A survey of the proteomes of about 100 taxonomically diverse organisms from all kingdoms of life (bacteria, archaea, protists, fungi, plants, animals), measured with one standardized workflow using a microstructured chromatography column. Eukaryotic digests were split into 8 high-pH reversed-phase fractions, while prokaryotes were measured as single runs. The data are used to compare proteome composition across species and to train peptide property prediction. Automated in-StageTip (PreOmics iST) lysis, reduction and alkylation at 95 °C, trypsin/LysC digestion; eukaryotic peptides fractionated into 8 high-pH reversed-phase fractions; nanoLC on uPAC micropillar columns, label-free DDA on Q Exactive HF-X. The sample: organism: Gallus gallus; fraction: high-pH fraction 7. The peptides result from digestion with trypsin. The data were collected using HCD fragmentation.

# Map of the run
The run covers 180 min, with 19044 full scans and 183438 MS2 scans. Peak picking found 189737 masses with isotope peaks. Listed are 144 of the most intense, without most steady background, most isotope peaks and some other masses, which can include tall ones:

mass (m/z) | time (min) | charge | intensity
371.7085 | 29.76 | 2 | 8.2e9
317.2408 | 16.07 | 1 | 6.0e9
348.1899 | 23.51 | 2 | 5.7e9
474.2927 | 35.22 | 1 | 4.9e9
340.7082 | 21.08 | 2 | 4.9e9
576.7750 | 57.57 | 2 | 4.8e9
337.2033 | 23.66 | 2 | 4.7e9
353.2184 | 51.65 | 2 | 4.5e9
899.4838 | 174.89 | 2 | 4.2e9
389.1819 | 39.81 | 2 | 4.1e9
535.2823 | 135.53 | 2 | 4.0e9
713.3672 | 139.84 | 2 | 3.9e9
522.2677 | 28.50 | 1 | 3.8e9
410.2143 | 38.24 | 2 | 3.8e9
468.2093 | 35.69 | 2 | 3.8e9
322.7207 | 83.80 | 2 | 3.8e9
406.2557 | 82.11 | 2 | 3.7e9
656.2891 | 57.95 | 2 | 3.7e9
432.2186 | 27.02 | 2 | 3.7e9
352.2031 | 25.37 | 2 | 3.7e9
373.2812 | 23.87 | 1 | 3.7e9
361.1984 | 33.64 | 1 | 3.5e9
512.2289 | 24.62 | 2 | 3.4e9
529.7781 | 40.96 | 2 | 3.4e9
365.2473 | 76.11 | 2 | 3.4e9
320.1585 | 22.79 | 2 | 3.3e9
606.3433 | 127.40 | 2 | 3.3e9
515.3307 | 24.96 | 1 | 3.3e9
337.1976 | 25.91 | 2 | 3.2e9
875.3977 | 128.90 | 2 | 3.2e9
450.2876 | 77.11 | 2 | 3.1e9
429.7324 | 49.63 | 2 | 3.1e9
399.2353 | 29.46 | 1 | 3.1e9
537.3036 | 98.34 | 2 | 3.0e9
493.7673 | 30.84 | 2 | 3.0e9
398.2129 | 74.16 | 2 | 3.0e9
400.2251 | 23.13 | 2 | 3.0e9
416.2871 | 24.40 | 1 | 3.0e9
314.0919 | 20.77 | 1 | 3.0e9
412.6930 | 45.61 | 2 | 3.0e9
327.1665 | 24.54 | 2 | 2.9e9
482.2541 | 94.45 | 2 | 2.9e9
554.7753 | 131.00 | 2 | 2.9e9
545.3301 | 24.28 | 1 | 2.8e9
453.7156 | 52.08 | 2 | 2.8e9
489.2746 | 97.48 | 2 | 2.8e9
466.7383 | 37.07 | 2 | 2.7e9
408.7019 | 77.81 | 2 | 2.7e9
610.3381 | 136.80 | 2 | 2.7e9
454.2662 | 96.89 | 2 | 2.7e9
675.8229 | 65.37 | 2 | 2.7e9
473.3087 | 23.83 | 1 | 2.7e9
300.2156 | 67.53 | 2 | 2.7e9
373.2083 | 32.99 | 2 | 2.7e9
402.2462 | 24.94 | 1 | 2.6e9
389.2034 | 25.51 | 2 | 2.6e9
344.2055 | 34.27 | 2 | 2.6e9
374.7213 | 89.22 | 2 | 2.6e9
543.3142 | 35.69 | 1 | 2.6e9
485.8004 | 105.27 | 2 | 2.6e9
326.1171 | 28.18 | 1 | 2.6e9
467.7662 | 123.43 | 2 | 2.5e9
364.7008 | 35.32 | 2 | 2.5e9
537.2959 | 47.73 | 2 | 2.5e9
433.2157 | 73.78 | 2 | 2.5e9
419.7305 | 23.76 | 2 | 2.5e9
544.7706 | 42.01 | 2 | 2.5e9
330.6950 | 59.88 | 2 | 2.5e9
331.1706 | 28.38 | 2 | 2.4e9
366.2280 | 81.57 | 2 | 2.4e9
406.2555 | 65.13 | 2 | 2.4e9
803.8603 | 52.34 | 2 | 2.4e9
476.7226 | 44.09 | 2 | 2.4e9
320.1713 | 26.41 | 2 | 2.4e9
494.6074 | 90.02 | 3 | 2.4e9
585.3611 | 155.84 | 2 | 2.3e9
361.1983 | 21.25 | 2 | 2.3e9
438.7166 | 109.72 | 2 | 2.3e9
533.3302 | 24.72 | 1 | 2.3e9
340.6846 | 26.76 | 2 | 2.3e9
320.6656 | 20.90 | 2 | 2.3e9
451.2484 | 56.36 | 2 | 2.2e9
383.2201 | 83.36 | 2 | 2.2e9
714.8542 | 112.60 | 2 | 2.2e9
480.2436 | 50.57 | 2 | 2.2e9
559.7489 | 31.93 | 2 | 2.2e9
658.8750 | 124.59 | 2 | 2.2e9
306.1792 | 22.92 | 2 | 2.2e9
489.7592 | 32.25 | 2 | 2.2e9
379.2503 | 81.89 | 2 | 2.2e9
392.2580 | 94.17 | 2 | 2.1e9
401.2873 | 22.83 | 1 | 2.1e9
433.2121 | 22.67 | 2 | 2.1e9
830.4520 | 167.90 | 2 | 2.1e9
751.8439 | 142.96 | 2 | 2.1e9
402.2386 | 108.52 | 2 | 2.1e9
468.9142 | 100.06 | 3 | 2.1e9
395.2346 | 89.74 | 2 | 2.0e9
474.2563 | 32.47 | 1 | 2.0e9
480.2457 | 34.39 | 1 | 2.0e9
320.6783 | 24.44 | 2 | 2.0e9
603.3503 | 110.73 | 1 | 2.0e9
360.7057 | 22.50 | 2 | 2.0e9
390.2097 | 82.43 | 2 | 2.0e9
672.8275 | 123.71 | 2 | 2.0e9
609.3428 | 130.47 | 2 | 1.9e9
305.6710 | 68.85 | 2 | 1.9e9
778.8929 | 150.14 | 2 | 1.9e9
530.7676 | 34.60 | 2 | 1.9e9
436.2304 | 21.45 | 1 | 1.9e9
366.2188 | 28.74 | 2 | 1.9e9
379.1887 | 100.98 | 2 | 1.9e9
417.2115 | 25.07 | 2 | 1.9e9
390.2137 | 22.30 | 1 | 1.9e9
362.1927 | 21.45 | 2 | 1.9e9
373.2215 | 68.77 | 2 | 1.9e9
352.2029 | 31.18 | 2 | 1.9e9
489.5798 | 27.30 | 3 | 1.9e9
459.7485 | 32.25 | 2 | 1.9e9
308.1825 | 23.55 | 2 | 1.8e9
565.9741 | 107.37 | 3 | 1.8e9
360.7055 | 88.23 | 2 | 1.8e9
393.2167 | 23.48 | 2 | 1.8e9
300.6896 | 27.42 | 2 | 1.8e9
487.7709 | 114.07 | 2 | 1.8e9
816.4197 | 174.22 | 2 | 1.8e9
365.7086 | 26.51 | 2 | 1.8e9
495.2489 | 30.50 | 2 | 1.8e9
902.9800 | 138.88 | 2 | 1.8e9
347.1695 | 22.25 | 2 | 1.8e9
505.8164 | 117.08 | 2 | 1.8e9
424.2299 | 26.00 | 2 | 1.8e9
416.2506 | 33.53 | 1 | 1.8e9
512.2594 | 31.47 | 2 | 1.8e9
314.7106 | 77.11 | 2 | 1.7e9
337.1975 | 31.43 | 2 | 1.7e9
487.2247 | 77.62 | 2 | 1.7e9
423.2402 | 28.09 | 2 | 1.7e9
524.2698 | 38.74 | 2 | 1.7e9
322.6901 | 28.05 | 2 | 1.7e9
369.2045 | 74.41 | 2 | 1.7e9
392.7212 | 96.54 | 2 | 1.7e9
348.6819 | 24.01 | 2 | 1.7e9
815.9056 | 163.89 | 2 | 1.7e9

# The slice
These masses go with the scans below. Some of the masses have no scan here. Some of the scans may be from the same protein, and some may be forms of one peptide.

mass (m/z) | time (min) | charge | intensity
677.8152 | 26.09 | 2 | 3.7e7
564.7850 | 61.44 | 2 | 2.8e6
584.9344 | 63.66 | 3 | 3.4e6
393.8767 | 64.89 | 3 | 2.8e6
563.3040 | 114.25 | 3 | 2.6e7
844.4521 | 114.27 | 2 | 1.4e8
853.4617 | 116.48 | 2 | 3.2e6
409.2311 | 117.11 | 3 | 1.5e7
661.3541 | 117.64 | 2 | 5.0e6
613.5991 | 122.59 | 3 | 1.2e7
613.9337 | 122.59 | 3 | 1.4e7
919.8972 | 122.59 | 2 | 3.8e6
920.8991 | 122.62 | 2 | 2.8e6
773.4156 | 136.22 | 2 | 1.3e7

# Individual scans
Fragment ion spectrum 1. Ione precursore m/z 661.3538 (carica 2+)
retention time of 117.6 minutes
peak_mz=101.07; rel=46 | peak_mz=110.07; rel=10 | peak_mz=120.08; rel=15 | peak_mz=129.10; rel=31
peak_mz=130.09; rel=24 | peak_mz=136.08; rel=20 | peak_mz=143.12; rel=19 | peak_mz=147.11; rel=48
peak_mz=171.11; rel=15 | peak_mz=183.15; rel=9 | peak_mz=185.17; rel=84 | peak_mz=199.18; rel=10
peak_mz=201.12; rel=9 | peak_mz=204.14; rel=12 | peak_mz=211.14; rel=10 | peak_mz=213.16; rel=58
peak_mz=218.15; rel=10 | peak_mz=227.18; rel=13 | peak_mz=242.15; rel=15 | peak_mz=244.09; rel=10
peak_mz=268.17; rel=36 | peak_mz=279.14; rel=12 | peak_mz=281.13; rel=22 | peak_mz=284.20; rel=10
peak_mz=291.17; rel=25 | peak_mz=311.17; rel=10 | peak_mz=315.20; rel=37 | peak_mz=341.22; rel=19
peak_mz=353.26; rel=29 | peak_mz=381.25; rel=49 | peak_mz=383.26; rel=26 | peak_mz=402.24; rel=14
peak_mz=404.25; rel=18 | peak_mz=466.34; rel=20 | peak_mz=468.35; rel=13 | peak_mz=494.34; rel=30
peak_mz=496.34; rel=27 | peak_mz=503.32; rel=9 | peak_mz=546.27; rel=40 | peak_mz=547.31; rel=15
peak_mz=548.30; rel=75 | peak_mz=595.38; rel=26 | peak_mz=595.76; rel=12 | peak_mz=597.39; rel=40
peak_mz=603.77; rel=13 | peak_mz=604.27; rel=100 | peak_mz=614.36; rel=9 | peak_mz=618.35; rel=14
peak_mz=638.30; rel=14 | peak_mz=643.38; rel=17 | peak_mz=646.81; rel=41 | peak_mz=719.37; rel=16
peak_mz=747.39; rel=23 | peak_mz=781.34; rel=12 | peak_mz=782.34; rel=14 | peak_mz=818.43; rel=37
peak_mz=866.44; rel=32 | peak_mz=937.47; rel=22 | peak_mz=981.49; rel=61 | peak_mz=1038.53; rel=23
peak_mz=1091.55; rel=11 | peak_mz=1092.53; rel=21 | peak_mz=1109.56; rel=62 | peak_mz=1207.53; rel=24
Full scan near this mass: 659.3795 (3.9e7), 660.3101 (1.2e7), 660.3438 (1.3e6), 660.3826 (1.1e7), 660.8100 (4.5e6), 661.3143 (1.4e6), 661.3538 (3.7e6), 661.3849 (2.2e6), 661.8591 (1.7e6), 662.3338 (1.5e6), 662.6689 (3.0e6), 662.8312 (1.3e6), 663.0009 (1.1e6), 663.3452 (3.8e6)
Hits:
1) VLQYAEDVLSGK (confidence 99%)
Source protein: Eukaryotic translation initiation factor 3 subunit F (EIF3F, A0A8V0ZBR5)
Peak labels: 185.17 a(2), 1109.56 y(10), 981.49 y(9), 213.16 b(2), 147.11 y(1), 101.07 imm(Q), 546.27 y(10)-H2O²⁺, 818.43 y(8), 129.10 y(1)-H2O, 291.17 y(3), 130.09 y(1)-NH3, 747.39 y(7), 1092.53 y(10)-NH3, 136.08 imm(Y), 341.22 b(3), 404.25 y(4), 618.35 y(6), 204.14 y(2), 1091.55 y(10)-H2O, 503.32 y(5)

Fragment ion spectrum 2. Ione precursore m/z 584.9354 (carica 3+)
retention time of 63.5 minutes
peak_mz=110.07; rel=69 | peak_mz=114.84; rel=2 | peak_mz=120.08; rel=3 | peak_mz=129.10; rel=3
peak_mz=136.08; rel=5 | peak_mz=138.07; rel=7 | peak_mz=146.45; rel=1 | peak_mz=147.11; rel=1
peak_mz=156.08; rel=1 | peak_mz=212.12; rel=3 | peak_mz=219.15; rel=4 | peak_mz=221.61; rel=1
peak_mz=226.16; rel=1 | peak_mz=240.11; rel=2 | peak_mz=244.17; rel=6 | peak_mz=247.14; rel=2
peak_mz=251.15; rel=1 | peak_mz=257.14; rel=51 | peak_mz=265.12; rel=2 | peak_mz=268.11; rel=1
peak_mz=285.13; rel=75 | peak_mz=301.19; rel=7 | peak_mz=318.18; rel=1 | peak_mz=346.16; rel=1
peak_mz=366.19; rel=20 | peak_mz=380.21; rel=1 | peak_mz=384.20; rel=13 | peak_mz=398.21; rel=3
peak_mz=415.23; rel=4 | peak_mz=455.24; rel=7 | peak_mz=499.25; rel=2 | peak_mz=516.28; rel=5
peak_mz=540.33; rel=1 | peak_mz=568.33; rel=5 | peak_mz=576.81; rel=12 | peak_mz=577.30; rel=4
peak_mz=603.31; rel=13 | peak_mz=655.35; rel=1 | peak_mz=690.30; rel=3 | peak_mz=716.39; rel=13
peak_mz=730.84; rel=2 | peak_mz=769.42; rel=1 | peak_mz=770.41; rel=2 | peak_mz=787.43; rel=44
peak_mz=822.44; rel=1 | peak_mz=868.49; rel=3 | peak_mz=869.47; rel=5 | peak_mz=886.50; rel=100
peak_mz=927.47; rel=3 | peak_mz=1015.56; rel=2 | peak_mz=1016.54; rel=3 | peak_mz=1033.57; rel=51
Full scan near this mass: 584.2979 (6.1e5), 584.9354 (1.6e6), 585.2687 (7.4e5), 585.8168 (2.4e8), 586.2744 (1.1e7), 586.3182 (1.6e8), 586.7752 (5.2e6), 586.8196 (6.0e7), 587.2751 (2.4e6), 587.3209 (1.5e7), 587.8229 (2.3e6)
Hits:
1) YEGEVEDLKPSDTDR (confidence 60%)
2) another sequence or form (confidence 40%)
Source protein: Vezatin (VEZT, A0A8V0YAZ0), if the peptide is right
Peak labels: 136.08 imm(Y), 690.30 y(6), 265.12 a(2), 730.84 y(13)²⁺
Likely interfering peptide: HFVALSTNGPK/2 at m/z 585.82, with 147.11 y(1), 244.17 y(2), 285.13 b(2), 301.19 y(3), 384.20 b(3), 415.23 y(4), 455.24 b(4), 516.28 y(5), 568.33 b(5), 603.31 y(6), 655.35 b(6), 716.39 y(7), 787.43 y(8), 886.50 y(9), 927.47 b(9), 1033.57 y(10)

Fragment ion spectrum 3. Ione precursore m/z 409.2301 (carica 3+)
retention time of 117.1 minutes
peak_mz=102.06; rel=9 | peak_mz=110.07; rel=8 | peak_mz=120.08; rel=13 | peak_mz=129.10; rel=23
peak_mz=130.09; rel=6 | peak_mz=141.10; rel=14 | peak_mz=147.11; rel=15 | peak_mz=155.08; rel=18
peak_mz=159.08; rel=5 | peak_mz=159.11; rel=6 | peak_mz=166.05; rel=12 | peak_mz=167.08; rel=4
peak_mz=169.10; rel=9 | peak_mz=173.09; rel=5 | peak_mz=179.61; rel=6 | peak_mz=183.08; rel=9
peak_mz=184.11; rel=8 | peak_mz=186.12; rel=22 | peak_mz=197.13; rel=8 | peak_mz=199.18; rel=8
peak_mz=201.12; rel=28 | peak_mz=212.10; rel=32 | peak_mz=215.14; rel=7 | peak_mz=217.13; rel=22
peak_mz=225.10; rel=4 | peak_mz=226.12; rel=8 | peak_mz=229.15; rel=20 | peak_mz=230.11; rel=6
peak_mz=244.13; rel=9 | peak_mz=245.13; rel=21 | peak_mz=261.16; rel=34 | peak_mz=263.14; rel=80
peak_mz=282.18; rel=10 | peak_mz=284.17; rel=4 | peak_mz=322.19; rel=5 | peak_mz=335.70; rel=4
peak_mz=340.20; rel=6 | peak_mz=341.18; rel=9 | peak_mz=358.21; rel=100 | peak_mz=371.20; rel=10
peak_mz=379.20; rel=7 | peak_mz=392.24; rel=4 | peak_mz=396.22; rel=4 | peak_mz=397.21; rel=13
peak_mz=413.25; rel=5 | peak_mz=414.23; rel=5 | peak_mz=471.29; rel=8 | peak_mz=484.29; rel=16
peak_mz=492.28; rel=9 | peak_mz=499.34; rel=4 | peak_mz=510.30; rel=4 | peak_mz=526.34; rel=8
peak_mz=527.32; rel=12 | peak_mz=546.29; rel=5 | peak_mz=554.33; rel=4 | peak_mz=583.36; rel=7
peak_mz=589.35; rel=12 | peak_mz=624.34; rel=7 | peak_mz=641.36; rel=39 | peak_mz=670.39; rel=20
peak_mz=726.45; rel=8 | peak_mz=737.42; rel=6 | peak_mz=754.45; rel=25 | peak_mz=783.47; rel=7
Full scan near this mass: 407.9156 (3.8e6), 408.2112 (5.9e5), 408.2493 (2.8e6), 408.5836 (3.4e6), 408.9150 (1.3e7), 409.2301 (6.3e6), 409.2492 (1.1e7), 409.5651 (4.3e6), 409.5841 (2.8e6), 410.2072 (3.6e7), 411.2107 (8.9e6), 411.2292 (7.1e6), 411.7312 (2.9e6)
Hits:
1) EAEILSVLSHK (confidence 90%)
Source protein: Mitogen-activated protein kinase kinase kinase 20 (MAP3K20, A0A3Q2TWZ8)
Peak labels: 129.10 y(1)-H2O, 670.39 y(6), 484.29 y(4), 147.11 y(1), 371.20 y(3), 102.06 a(1), 183.08 b(2)-H2O, 110.07 imm(H), 583.36 y(5), 783.47 y(7), 130.09 y(1)-NH3, 173.09 a(2), 284.17 y(2), 392.24 y(7)²⁺, 335.70 y(6)²⁺

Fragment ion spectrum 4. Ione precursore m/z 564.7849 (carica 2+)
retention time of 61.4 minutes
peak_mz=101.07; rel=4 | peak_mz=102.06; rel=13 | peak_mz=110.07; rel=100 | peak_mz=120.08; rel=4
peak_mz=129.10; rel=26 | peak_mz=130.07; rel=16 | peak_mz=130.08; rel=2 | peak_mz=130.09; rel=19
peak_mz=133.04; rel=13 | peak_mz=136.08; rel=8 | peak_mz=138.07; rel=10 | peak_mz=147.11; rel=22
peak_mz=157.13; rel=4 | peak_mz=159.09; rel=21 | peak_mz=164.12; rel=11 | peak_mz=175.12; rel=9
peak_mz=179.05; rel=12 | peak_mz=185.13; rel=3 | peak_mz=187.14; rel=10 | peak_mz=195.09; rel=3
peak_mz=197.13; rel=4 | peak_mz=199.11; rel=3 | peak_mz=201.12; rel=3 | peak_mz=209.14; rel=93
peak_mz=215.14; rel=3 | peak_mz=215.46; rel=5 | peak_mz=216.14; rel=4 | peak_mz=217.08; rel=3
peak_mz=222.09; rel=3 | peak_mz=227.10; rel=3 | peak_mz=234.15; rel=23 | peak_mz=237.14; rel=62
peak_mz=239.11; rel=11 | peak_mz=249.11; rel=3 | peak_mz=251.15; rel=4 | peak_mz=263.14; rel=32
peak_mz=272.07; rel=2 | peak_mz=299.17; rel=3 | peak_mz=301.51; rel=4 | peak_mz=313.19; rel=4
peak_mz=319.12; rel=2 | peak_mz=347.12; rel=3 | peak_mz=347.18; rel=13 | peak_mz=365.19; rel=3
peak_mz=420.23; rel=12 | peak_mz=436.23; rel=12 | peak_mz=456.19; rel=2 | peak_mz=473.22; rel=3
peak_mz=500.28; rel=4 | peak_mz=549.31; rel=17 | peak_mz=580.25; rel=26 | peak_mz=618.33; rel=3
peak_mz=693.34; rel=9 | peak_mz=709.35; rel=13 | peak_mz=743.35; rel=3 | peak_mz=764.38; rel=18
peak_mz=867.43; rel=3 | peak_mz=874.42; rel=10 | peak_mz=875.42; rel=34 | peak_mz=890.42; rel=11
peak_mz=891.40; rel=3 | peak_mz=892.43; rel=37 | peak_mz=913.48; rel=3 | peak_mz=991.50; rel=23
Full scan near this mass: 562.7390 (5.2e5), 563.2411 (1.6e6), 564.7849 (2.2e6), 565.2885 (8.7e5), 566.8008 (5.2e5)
Hits:
1) HVQAIC(+57.02)WSK (confidence 99%)
Source protein: Mitogen-activated protein kinase kinase kinase 20 (MAP3K20, A0A3Q2TWZ8)
Peak labels: 110.07 imm(H), 209.14 a(2), 237.14 b(2), 892.43 y(7), 875.42 y(7)-NH3, 129.10 y(1)-H2O, 580.25 y(4), 991.50 y(8), 234.15 y(2), 147.11 y(1), 159.09 imm(W), 130.09 y(1)-NH3, 764.38 y(6), 549.31 b(5), 347.18 b(3)-H2O, 709.35 b(6), 133.04 imm(C(cam)), 436.23 b(4), 420.23 y(3), 874.42 y(7)-H2O, 693.34 y(5), 216.14 y(2)-H2O, 101.07 imm(Q), 157.13 int AI-CO, 313.19 int QAI, 365.19 b(3), 473.22 int QAIC(+57.02), 185.13 int AI, 299.17 int VQA

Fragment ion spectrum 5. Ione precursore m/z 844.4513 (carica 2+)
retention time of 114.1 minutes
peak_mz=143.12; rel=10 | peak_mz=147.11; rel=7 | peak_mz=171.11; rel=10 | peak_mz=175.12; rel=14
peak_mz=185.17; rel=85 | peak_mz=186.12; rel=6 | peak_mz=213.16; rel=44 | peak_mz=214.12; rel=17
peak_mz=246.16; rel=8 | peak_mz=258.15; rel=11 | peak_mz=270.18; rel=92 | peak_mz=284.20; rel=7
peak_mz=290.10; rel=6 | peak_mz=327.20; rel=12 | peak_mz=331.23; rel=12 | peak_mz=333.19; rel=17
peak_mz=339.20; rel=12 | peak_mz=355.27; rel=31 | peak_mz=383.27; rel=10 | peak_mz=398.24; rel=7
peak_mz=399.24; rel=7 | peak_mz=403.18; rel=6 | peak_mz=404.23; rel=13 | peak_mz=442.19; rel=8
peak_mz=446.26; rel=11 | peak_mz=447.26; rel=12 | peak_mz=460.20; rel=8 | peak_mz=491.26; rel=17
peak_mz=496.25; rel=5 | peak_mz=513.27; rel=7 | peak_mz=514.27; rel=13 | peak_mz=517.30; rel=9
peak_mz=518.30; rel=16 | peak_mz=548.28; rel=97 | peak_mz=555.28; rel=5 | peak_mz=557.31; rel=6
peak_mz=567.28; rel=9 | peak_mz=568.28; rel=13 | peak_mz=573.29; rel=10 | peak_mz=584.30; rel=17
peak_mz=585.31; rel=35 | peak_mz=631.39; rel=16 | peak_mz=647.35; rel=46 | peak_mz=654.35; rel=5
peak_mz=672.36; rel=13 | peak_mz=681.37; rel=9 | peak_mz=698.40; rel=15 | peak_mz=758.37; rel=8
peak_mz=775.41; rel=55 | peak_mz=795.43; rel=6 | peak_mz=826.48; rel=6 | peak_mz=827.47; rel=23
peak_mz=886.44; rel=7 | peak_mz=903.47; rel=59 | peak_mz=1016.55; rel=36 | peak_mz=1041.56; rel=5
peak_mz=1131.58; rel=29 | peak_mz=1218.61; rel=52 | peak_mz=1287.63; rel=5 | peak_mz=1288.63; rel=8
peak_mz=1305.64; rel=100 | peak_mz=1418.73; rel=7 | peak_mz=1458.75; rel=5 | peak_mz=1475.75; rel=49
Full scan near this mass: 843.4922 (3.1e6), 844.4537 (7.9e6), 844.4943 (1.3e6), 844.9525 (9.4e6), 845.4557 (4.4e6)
Hits:
1) VIGLSSDLQQVGSASAR (confidence 99%)
Source protein: Eukaryotic translation initiation factor 3 subunit F (EIF3F, A0A8V0ZBR5)
Peak labels: 1305.64 y(13), 548.28 y(6), 270.18 b(3), 185.17 a(2), 903.47 y(9), 775.41 y(8), 1218.61 y(12), 1475.75 y(15), 647.35 y(7), 213.16 b(2), 1016.55 y(10), 355.27 a(4), 1131.58 y(11), 333.19 y(3), 491.26 y(5), 175.12 y(1), 404.23 y(4), 672.36 b(7), 258.15 int GLS, 383.27 b(4), 143.12 int IG-CO, 171.11 int IG, 246.16 y(2), 758.37 y(8)-NH3, 886.44 y(9)-NH3, 1418.73 y(14), 284.20 int IGL, 403.18 int LSSD, 290.10 int SSD, 1041.56 b(10), 654.35 b(7)-H2O, 1287.63 y(13)-H2O

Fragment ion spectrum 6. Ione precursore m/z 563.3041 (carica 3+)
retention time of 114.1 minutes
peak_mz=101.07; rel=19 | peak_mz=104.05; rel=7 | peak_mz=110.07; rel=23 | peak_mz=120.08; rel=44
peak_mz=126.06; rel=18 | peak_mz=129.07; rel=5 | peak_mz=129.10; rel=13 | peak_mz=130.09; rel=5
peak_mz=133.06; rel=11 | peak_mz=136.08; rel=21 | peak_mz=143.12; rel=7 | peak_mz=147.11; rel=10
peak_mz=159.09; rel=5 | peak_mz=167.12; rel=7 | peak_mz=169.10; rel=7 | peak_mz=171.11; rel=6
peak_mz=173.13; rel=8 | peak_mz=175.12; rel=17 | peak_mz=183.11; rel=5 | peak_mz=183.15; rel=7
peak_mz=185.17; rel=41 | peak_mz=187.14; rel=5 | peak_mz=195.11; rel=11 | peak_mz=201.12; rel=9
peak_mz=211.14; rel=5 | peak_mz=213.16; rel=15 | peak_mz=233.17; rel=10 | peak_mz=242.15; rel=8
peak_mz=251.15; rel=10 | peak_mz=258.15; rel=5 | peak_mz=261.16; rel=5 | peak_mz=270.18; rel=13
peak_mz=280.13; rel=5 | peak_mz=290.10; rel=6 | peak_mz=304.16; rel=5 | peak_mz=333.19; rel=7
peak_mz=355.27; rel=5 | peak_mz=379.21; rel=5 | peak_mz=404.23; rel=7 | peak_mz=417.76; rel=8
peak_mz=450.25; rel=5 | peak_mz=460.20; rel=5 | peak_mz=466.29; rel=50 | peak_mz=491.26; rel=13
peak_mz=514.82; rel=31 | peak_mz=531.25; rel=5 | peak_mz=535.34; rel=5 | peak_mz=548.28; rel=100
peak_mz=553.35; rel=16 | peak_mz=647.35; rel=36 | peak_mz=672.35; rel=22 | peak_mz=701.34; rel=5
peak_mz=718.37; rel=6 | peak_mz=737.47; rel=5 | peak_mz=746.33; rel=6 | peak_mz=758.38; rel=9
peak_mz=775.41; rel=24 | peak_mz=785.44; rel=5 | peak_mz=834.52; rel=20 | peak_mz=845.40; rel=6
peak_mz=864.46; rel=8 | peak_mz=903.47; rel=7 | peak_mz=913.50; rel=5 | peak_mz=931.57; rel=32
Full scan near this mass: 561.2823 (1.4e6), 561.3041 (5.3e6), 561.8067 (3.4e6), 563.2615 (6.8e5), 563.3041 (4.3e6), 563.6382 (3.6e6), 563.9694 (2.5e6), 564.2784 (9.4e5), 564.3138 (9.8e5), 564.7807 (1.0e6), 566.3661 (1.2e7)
Same neutral mass as scan 5, at another charge and at about the same time. Shared peaks include scan 5's y(1), y(3), y(4), y(5), y(6), y(7), y(8) and y(9).
Hits:
1) VIGLSSDLQQVGSASAR (confidence 99%)
Source protein: Eukaryotic translation initiation factor 3 subunit F (EIF3F, A0A8V0ZBR5)
Peak labels: 548.28 y(6), 185.17 a(2), 647.35 y(7), 775.41 y(8), 672.35 b(7), 101.07 imm(Q), 175.12 y(1), 213.16 b(2), 491.26 y(5), 270.18 b(3), 758.38 y(8)-NH3, 333.19 y(3), 404.23 y(4), 903.47 y(9), 290.10 int SSD, 379.21 y(8)-H2O²⁺, 785.44 b(8), 258.15 int GLS, 913.50 b(9), 531.25 y(6)-NH3

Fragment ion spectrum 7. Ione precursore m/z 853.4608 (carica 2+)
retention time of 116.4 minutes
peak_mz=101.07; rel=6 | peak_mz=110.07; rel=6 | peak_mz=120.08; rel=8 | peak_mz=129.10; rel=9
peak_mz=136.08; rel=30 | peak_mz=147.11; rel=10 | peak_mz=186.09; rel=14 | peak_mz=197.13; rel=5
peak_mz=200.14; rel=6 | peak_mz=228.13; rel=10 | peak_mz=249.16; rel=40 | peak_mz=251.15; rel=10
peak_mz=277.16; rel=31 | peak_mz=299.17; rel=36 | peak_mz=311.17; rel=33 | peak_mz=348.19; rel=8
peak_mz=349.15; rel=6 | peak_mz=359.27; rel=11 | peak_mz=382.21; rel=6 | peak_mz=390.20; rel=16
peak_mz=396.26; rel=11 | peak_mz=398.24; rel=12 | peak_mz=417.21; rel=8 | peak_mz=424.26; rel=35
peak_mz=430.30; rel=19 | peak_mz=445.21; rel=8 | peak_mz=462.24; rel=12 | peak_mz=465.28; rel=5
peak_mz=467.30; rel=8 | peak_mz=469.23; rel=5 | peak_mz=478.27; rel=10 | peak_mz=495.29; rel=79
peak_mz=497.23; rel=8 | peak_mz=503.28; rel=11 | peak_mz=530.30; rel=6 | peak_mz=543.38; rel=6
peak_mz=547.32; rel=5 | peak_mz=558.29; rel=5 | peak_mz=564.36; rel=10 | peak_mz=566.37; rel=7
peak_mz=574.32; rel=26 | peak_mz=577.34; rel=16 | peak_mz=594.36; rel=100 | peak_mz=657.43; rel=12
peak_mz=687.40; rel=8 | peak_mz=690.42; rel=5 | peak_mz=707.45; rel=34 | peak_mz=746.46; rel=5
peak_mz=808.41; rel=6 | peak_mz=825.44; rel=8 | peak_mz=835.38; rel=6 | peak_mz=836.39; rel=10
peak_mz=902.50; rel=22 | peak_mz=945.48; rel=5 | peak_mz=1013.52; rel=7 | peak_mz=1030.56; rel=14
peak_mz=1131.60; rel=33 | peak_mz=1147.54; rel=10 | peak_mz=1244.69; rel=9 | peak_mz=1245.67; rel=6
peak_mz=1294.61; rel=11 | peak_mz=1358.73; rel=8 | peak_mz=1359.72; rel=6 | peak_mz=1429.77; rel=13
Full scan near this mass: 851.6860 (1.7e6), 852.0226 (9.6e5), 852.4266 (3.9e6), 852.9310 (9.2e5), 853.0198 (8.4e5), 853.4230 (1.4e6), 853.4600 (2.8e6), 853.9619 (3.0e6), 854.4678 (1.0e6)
Hits:
1) YLANLTQSQIALNEK (confidence 99%)
Source protein: Eukaryotic translation initiation factor 3 subunit F (EIF3F, A0A8V0ZBR5)
Peak labels: 249.16 a(2), 299.17 int LAN, 1131.60 y(10), 277.16 b(2), 136.08 imm(Y), 574.32 y(5), 902.50 y(8), 390.20 y(3), 1030.56 y(9), 1429.77 y(13), 462.24 b(4), 503.28 y(4), 147.11 y(1), 129.10 y(1)-H2O, 1244.69 y(11), 1358.73 y(12), 348.19 b(3), 687.40 y(6), 445.21 b(4)-NH3, 1013.52 y(9)-NH3, 101.07 imm(Q), 558.29 b(5)-NH3

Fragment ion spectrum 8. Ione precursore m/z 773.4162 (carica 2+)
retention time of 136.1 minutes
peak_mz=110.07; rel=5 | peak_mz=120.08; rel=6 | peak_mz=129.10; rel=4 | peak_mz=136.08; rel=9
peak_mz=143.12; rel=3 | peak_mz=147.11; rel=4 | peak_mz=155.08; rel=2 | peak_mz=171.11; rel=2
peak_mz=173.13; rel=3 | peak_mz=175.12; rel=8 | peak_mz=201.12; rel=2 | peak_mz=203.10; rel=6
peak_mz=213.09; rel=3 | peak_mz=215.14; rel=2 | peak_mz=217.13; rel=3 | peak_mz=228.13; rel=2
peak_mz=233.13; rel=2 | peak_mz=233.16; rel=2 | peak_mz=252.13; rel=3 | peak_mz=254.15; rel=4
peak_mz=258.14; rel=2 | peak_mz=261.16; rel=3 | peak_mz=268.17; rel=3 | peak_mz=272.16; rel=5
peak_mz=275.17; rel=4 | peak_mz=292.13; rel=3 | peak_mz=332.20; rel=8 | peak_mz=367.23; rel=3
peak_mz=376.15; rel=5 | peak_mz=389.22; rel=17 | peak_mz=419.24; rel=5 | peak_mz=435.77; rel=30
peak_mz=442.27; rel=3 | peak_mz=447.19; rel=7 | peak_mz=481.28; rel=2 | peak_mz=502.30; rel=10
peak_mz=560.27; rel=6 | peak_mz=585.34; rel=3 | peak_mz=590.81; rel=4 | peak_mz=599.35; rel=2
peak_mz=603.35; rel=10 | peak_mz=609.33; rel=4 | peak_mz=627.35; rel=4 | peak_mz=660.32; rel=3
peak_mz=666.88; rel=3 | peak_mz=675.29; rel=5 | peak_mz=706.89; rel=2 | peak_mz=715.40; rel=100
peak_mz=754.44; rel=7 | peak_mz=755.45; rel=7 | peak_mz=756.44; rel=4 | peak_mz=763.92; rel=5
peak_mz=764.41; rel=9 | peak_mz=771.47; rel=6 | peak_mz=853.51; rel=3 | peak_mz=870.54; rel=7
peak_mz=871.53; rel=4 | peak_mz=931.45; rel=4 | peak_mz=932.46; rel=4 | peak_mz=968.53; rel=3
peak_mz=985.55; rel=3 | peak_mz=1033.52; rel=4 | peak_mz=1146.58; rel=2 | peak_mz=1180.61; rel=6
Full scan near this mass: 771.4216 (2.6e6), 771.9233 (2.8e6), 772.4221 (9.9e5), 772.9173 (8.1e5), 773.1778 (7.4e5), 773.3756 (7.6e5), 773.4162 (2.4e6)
Hits: none found
A peptide near this m/z would explain some peaks: DPYALDVPVRPFR/2 at m/z 772.92, with 175.12 y(1), 213.09 b(2), 376.15 b(3), 419.24 y(3), 447.19 b(4), 560.27 b(5), 771.47 y(6), 985.55 y(8)

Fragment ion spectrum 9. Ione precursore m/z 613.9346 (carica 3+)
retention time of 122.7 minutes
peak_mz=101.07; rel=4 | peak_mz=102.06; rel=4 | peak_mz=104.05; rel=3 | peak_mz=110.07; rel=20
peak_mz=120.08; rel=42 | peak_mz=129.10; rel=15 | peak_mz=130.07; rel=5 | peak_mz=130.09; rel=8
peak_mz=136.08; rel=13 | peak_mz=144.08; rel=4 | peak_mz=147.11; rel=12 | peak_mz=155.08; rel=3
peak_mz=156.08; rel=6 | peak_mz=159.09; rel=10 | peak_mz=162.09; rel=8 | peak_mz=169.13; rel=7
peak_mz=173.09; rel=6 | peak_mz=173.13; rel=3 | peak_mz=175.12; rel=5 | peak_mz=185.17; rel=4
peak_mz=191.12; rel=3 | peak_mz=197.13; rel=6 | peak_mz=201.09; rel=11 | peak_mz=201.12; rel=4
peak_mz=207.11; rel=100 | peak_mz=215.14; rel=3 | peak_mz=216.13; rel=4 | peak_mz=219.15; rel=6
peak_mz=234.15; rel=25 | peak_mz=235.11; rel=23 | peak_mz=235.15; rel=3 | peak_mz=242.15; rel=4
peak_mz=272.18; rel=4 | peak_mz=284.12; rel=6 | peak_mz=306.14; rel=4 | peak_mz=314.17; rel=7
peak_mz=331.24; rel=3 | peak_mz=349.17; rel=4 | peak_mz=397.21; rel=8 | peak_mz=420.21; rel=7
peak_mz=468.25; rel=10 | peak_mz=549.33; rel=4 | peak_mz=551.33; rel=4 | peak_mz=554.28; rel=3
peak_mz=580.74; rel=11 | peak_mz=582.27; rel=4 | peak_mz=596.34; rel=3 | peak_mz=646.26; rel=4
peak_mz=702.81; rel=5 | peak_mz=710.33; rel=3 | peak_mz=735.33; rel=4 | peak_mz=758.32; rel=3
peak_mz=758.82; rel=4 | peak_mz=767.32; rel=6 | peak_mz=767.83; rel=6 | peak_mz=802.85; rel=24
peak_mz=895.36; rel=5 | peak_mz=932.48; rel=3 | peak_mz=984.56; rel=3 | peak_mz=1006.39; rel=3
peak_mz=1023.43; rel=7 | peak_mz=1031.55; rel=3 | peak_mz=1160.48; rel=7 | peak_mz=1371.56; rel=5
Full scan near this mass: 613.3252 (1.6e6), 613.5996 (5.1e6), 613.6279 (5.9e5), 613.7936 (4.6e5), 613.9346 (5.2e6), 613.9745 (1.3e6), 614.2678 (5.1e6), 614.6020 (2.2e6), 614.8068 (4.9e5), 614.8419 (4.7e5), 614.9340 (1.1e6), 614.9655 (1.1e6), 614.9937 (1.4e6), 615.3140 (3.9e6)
Hits:
1) SFAELMHQC(+57.02)WEADSK via the M+1 peak (confidence 99%)
Source protein: Mitogen-activated protein kinase kinase kinase 20 (MAP3K20, A0A3Q2TWZ8)
Peak labels: 207.11 a(2), 120.08 imm(F), 234.15 y(2), 802.85 y(13)²⁺, 235.11 b(2), 110.07 imm(H), 129.10 y(1)-H2O, 147.11 y(1), 201.09 int AE, 580.74 y(9)²⁺, 159.09 imm(W), 130.09 y(1)-NH3, 314.17 int AEL, 1023.43 y(8), 1160.48 y(9), 420.21 y(4), 173.09 int AE-CO, 767.32 y(12)²⁺, 702.81 y(11)²⁺, 895.36 y(7), 646.26 y(10)²⁺, 102.06 imm(E), 735.33 y(6), 758.82 y(12)-NH3²⁺, 216.13 y(2)-H2O, 349.17 y(3), 306.14 b(3), 101.07 imm(Q), 758.32 y(12)-H2O²⁺, 1006.39 y(8)-NH3, 104.05 imm(M)

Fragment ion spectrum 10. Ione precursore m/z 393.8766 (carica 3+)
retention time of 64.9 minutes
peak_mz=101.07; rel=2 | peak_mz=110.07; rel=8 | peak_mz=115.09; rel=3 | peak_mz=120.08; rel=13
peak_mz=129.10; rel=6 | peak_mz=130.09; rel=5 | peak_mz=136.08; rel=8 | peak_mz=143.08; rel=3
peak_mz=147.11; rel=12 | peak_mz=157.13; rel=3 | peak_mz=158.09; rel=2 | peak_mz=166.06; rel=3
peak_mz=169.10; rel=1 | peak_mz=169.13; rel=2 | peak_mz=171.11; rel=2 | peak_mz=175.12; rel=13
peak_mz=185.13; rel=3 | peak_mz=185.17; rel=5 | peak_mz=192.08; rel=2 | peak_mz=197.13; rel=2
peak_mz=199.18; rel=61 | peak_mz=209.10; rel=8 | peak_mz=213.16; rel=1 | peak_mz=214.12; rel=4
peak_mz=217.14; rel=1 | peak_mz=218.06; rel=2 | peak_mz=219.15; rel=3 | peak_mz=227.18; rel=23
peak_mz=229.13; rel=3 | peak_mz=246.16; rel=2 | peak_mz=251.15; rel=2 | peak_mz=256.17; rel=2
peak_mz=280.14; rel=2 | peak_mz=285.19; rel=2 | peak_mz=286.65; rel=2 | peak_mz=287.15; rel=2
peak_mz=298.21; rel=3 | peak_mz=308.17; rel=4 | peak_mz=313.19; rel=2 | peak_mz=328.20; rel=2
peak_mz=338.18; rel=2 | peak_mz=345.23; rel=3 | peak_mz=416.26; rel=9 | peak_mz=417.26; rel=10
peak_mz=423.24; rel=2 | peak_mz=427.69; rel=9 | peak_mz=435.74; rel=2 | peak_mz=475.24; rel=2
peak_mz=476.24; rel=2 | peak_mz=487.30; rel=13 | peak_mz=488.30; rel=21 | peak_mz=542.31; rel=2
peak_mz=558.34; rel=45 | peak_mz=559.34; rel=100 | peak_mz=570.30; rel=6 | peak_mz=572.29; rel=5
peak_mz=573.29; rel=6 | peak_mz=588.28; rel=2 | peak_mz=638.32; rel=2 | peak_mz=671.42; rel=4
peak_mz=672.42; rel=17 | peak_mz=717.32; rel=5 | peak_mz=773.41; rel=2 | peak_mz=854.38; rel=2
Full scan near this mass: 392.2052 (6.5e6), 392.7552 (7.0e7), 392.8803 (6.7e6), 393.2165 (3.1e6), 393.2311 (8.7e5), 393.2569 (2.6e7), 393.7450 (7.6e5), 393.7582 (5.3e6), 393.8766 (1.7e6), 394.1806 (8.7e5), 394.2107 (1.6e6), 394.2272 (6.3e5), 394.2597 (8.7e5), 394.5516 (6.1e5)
Hits:
1) VLIHEYYSR (confidence 80%)
2) another sequence or form (confidence 20%)
Source protein: Eukaryotic translation initiation factor 3 subunit F (EIF3F, A0A8V0ZBR5), if the peptide is right
Peak labels: 175.12 y(1), 427.69 y(6)²⁺, 136.08 imm(Y), 110.07 imm(H), 717.32 y(5), 185.17 a(2), 588.28 y(4), 158.09 y(1)-NH3, 854.38 y(6), 213.16 b(2)

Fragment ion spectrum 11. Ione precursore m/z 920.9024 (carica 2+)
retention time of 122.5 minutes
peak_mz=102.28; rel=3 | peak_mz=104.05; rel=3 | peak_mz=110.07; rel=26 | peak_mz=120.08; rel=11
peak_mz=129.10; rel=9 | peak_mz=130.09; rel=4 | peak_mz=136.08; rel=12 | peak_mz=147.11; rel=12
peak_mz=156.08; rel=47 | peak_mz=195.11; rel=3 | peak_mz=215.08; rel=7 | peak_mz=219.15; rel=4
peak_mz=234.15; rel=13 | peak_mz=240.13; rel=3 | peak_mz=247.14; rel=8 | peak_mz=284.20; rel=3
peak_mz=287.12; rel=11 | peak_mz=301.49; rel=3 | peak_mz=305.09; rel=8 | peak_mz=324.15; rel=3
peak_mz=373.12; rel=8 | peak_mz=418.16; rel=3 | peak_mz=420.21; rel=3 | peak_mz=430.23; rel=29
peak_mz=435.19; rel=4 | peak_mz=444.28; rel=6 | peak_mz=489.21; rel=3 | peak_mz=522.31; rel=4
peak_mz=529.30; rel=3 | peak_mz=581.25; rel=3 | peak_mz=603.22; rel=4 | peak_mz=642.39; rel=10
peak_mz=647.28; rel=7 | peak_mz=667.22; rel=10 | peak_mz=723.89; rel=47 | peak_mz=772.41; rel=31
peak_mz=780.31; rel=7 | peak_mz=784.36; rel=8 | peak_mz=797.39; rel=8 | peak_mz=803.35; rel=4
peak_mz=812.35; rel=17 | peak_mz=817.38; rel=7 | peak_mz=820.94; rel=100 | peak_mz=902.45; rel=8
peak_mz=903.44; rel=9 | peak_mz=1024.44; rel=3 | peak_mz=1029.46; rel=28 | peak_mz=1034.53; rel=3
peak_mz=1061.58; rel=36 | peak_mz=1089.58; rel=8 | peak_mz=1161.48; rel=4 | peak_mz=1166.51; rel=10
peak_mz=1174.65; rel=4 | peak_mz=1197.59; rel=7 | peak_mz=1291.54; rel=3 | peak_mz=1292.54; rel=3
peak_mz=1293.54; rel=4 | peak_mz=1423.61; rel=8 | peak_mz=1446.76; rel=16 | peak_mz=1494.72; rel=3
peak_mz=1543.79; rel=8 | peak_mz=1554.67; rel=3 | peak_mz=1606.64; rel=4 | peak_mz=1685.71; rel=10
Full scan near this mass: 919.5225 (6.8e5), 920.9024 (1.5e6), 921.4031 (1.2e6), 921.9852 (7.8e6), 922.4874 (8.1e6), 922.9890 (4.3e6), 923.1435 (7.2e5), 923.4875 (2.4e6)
Hits:
1) SFAELMHQ(+0.98)C(+57.02)WEADSK via the M+1 peak (confidence 20%)
2) SFAELMHQC(+57.02)WEADSK via the M+2 peak (confidence 20%)
3) another sequence or form (confidence 60%)
The 1 Da shift has two readings: isotope or deamidation.
Source protein: Mitogen-activated protein kinase kinase kinase 20 (MAP3K20, A0A3Q2TWZ8), if the peptide is right
Peak labels for the leading candidate: 110.07 imm(H), 234.15 y(2), 147.11 y(1), 120.08 imm(F), 129.10 y(1)-H2O, 1161.48 y(9), 1293.54 b(10)+2i, 130.09 y(1)-NH3, 803.35 y(13)²⁺, 435.19 b(4), 1606.64 b(13), 581.25 y(9)²⁺, 104.05 imm(M), 420.21 y(4), 1292.54 b(10)+i, 1291.54 b(10)

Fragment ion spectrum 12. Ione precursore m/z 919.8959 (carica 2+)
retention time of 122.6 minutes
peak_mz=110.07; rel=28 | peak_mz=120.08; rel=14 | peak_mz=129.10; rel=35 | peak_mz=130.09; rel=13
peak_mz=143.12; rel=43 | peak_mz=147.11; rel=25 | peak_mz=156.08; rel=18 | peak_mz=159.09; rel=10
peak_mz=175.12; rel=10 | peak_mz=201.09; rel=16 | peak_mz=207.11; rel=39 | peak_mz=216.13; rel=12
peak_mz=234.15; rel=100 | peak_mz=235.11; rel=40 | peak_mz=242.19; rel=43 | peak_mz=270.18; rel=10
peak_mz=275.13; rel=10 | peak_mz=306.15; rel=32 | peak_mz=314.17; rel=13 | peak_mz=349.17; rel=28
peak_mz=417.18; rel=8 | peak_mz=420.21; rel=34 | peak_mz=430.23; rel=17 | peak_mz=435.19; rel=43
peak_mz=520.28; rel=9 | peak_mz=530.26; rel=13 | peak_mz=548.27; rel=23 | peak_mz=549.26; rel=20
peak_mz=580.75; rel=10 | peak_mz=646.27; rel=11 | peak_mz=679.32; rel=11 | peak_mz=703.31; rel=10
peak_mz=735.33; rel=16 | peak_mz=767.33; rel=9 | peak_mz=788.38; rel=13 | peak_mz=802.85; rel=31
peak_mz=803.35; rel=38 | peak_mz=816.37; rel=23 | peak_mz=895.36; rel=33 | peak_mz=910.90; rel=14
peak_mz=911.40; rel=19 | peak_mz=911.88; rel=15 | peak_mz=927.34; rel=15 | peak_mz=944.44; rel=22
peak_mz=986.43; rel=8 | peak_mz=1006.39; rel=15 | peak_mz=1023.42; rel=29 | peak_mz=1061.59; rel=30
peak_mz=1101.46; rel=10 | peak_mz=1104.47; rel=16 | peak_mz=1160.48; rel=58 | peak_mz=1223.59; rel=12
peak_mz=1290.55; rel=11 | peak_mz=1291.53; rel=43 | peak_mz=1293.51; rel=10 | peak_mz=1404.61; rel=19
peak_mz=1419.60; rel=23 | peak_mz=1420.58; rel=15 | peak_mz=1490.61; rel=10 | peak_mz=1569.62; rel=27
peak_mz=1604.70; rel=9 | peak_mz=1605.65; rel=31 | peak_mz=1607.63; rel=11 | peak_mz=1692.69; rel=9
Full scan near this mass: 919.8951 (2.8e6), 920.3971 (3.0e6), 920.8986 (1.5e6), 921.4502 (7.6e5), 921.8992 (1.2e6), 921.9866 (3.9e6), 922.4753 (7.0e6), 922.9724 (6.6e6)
Hits:
1) SFAELMHQC(+57.02)WEADSK (confidence 99%)
Source protein: Mitogen-activated protein kinase kinase kinase 20 (MAP3K20, A0A3Q2TWZ8)
Peak labels: 234.15 y(2), 1160.48 y(9), 1291.53 y(10), 435.19 b(4), 235.11 b(2), 207.11 a(2), 803.35 y(13)²⁺+i, 129.10 y(1)-H2O, 420.21 y(4), 895.36 y(7), 306.15 b(3), 802.85 y(13)²⁺, 1605.65 b(13), 1023.42 y(8), 110.07 imm(H), 349.17 y(3), 147.11 y(1), 1419.60 b(11), 548.27 b(5), 816.37 b(7), 944.44 b(8), 549.26 y(5), 1404.61 y(11), 911.40 precursor-H2O²⁺+i, 1104.47 b(9), 201.09 int AE, 735.33 y(6), 1006.39 y(8)-NH3, 120.08 imm(F), 910.90 precursor-H2O²⁺, 314.17 int AEL, 530.26 b(5)-H2O, 130.09 y(1)-NH3, 788.38 a(7), 216.13 y(2)-H2O, 1290.55 b(10), 646.27 y(10)²⁺, 679.32 b(6), 580.75 y(9)²⁺, 159.09 imm(W), 1490.61 b(12), 767.33 y(12)²⁺, 520.28 a(5), 1604.70 y(13), 1692.69 b(14), 417.18 b(4)-H2O

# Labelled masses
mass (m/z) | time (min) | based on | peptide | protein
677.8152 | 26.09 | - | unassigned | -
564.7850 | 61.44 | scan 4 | HVQAIC(+57.02)WSK | MAP3K20
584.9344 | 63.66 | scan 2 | YEGEVEDLKPSDTDR (uncertain) | VEZT, if the peptide is right
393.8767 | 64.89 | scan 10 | VLIHEYYSR (uncertain) | EIF3F, if the peptide is right
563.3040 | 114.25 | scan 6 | VIGLSSDLQQVGSASAR | EIF3F
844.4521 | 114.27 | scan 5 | VIGLSSDLQQVGSASAR | EIF3F
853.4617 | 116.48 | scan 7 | YLANLTQSQIALNEK | EIF3F
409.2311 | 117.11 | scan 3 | EAEILSVLSHK | MAP3K20
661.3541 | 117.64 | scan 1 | VLQYAEDVLSGK | EIF3F
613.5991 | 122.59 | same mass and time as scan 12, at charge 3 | SFAELMHQC(+57.02)WEADSK | MAP3K20
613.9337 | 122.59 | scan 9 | SFAELMHQC(+57.02)WEADSK via the M+1 peak | MAP3K20
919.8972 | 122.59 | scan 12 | SFAELMHQC(+57.02)WEADSK | MAP3K20
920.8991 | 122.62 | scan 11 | SFAELMHQ(+0.98)C(+57.02)WEADSK via the M+1 peak (only a guess) | MAP3K20, if the peptide is right
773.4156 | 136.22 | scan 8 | unassigned | -

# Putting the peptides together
- Scans 1, 5, 6 and 7: 3 peptides of Eukaryotic translation initiation factor 3 subunit F (EIF3F, A0A8V0ZBR5). These scans cover residues 237-253, 261-272 and 314-328 of its 332 residues. Scan 10 may belong here too.
- Scans 3, 4, 9 and 12: 3 peptides of Mitogen-activated protein kinase kinase kinase 20 (MAP3K20, A0A3Q2TWZ8). These scans cover residues 53-63, 234-248 and 528-536 of its 791 residues. Scan 11 may belong here too.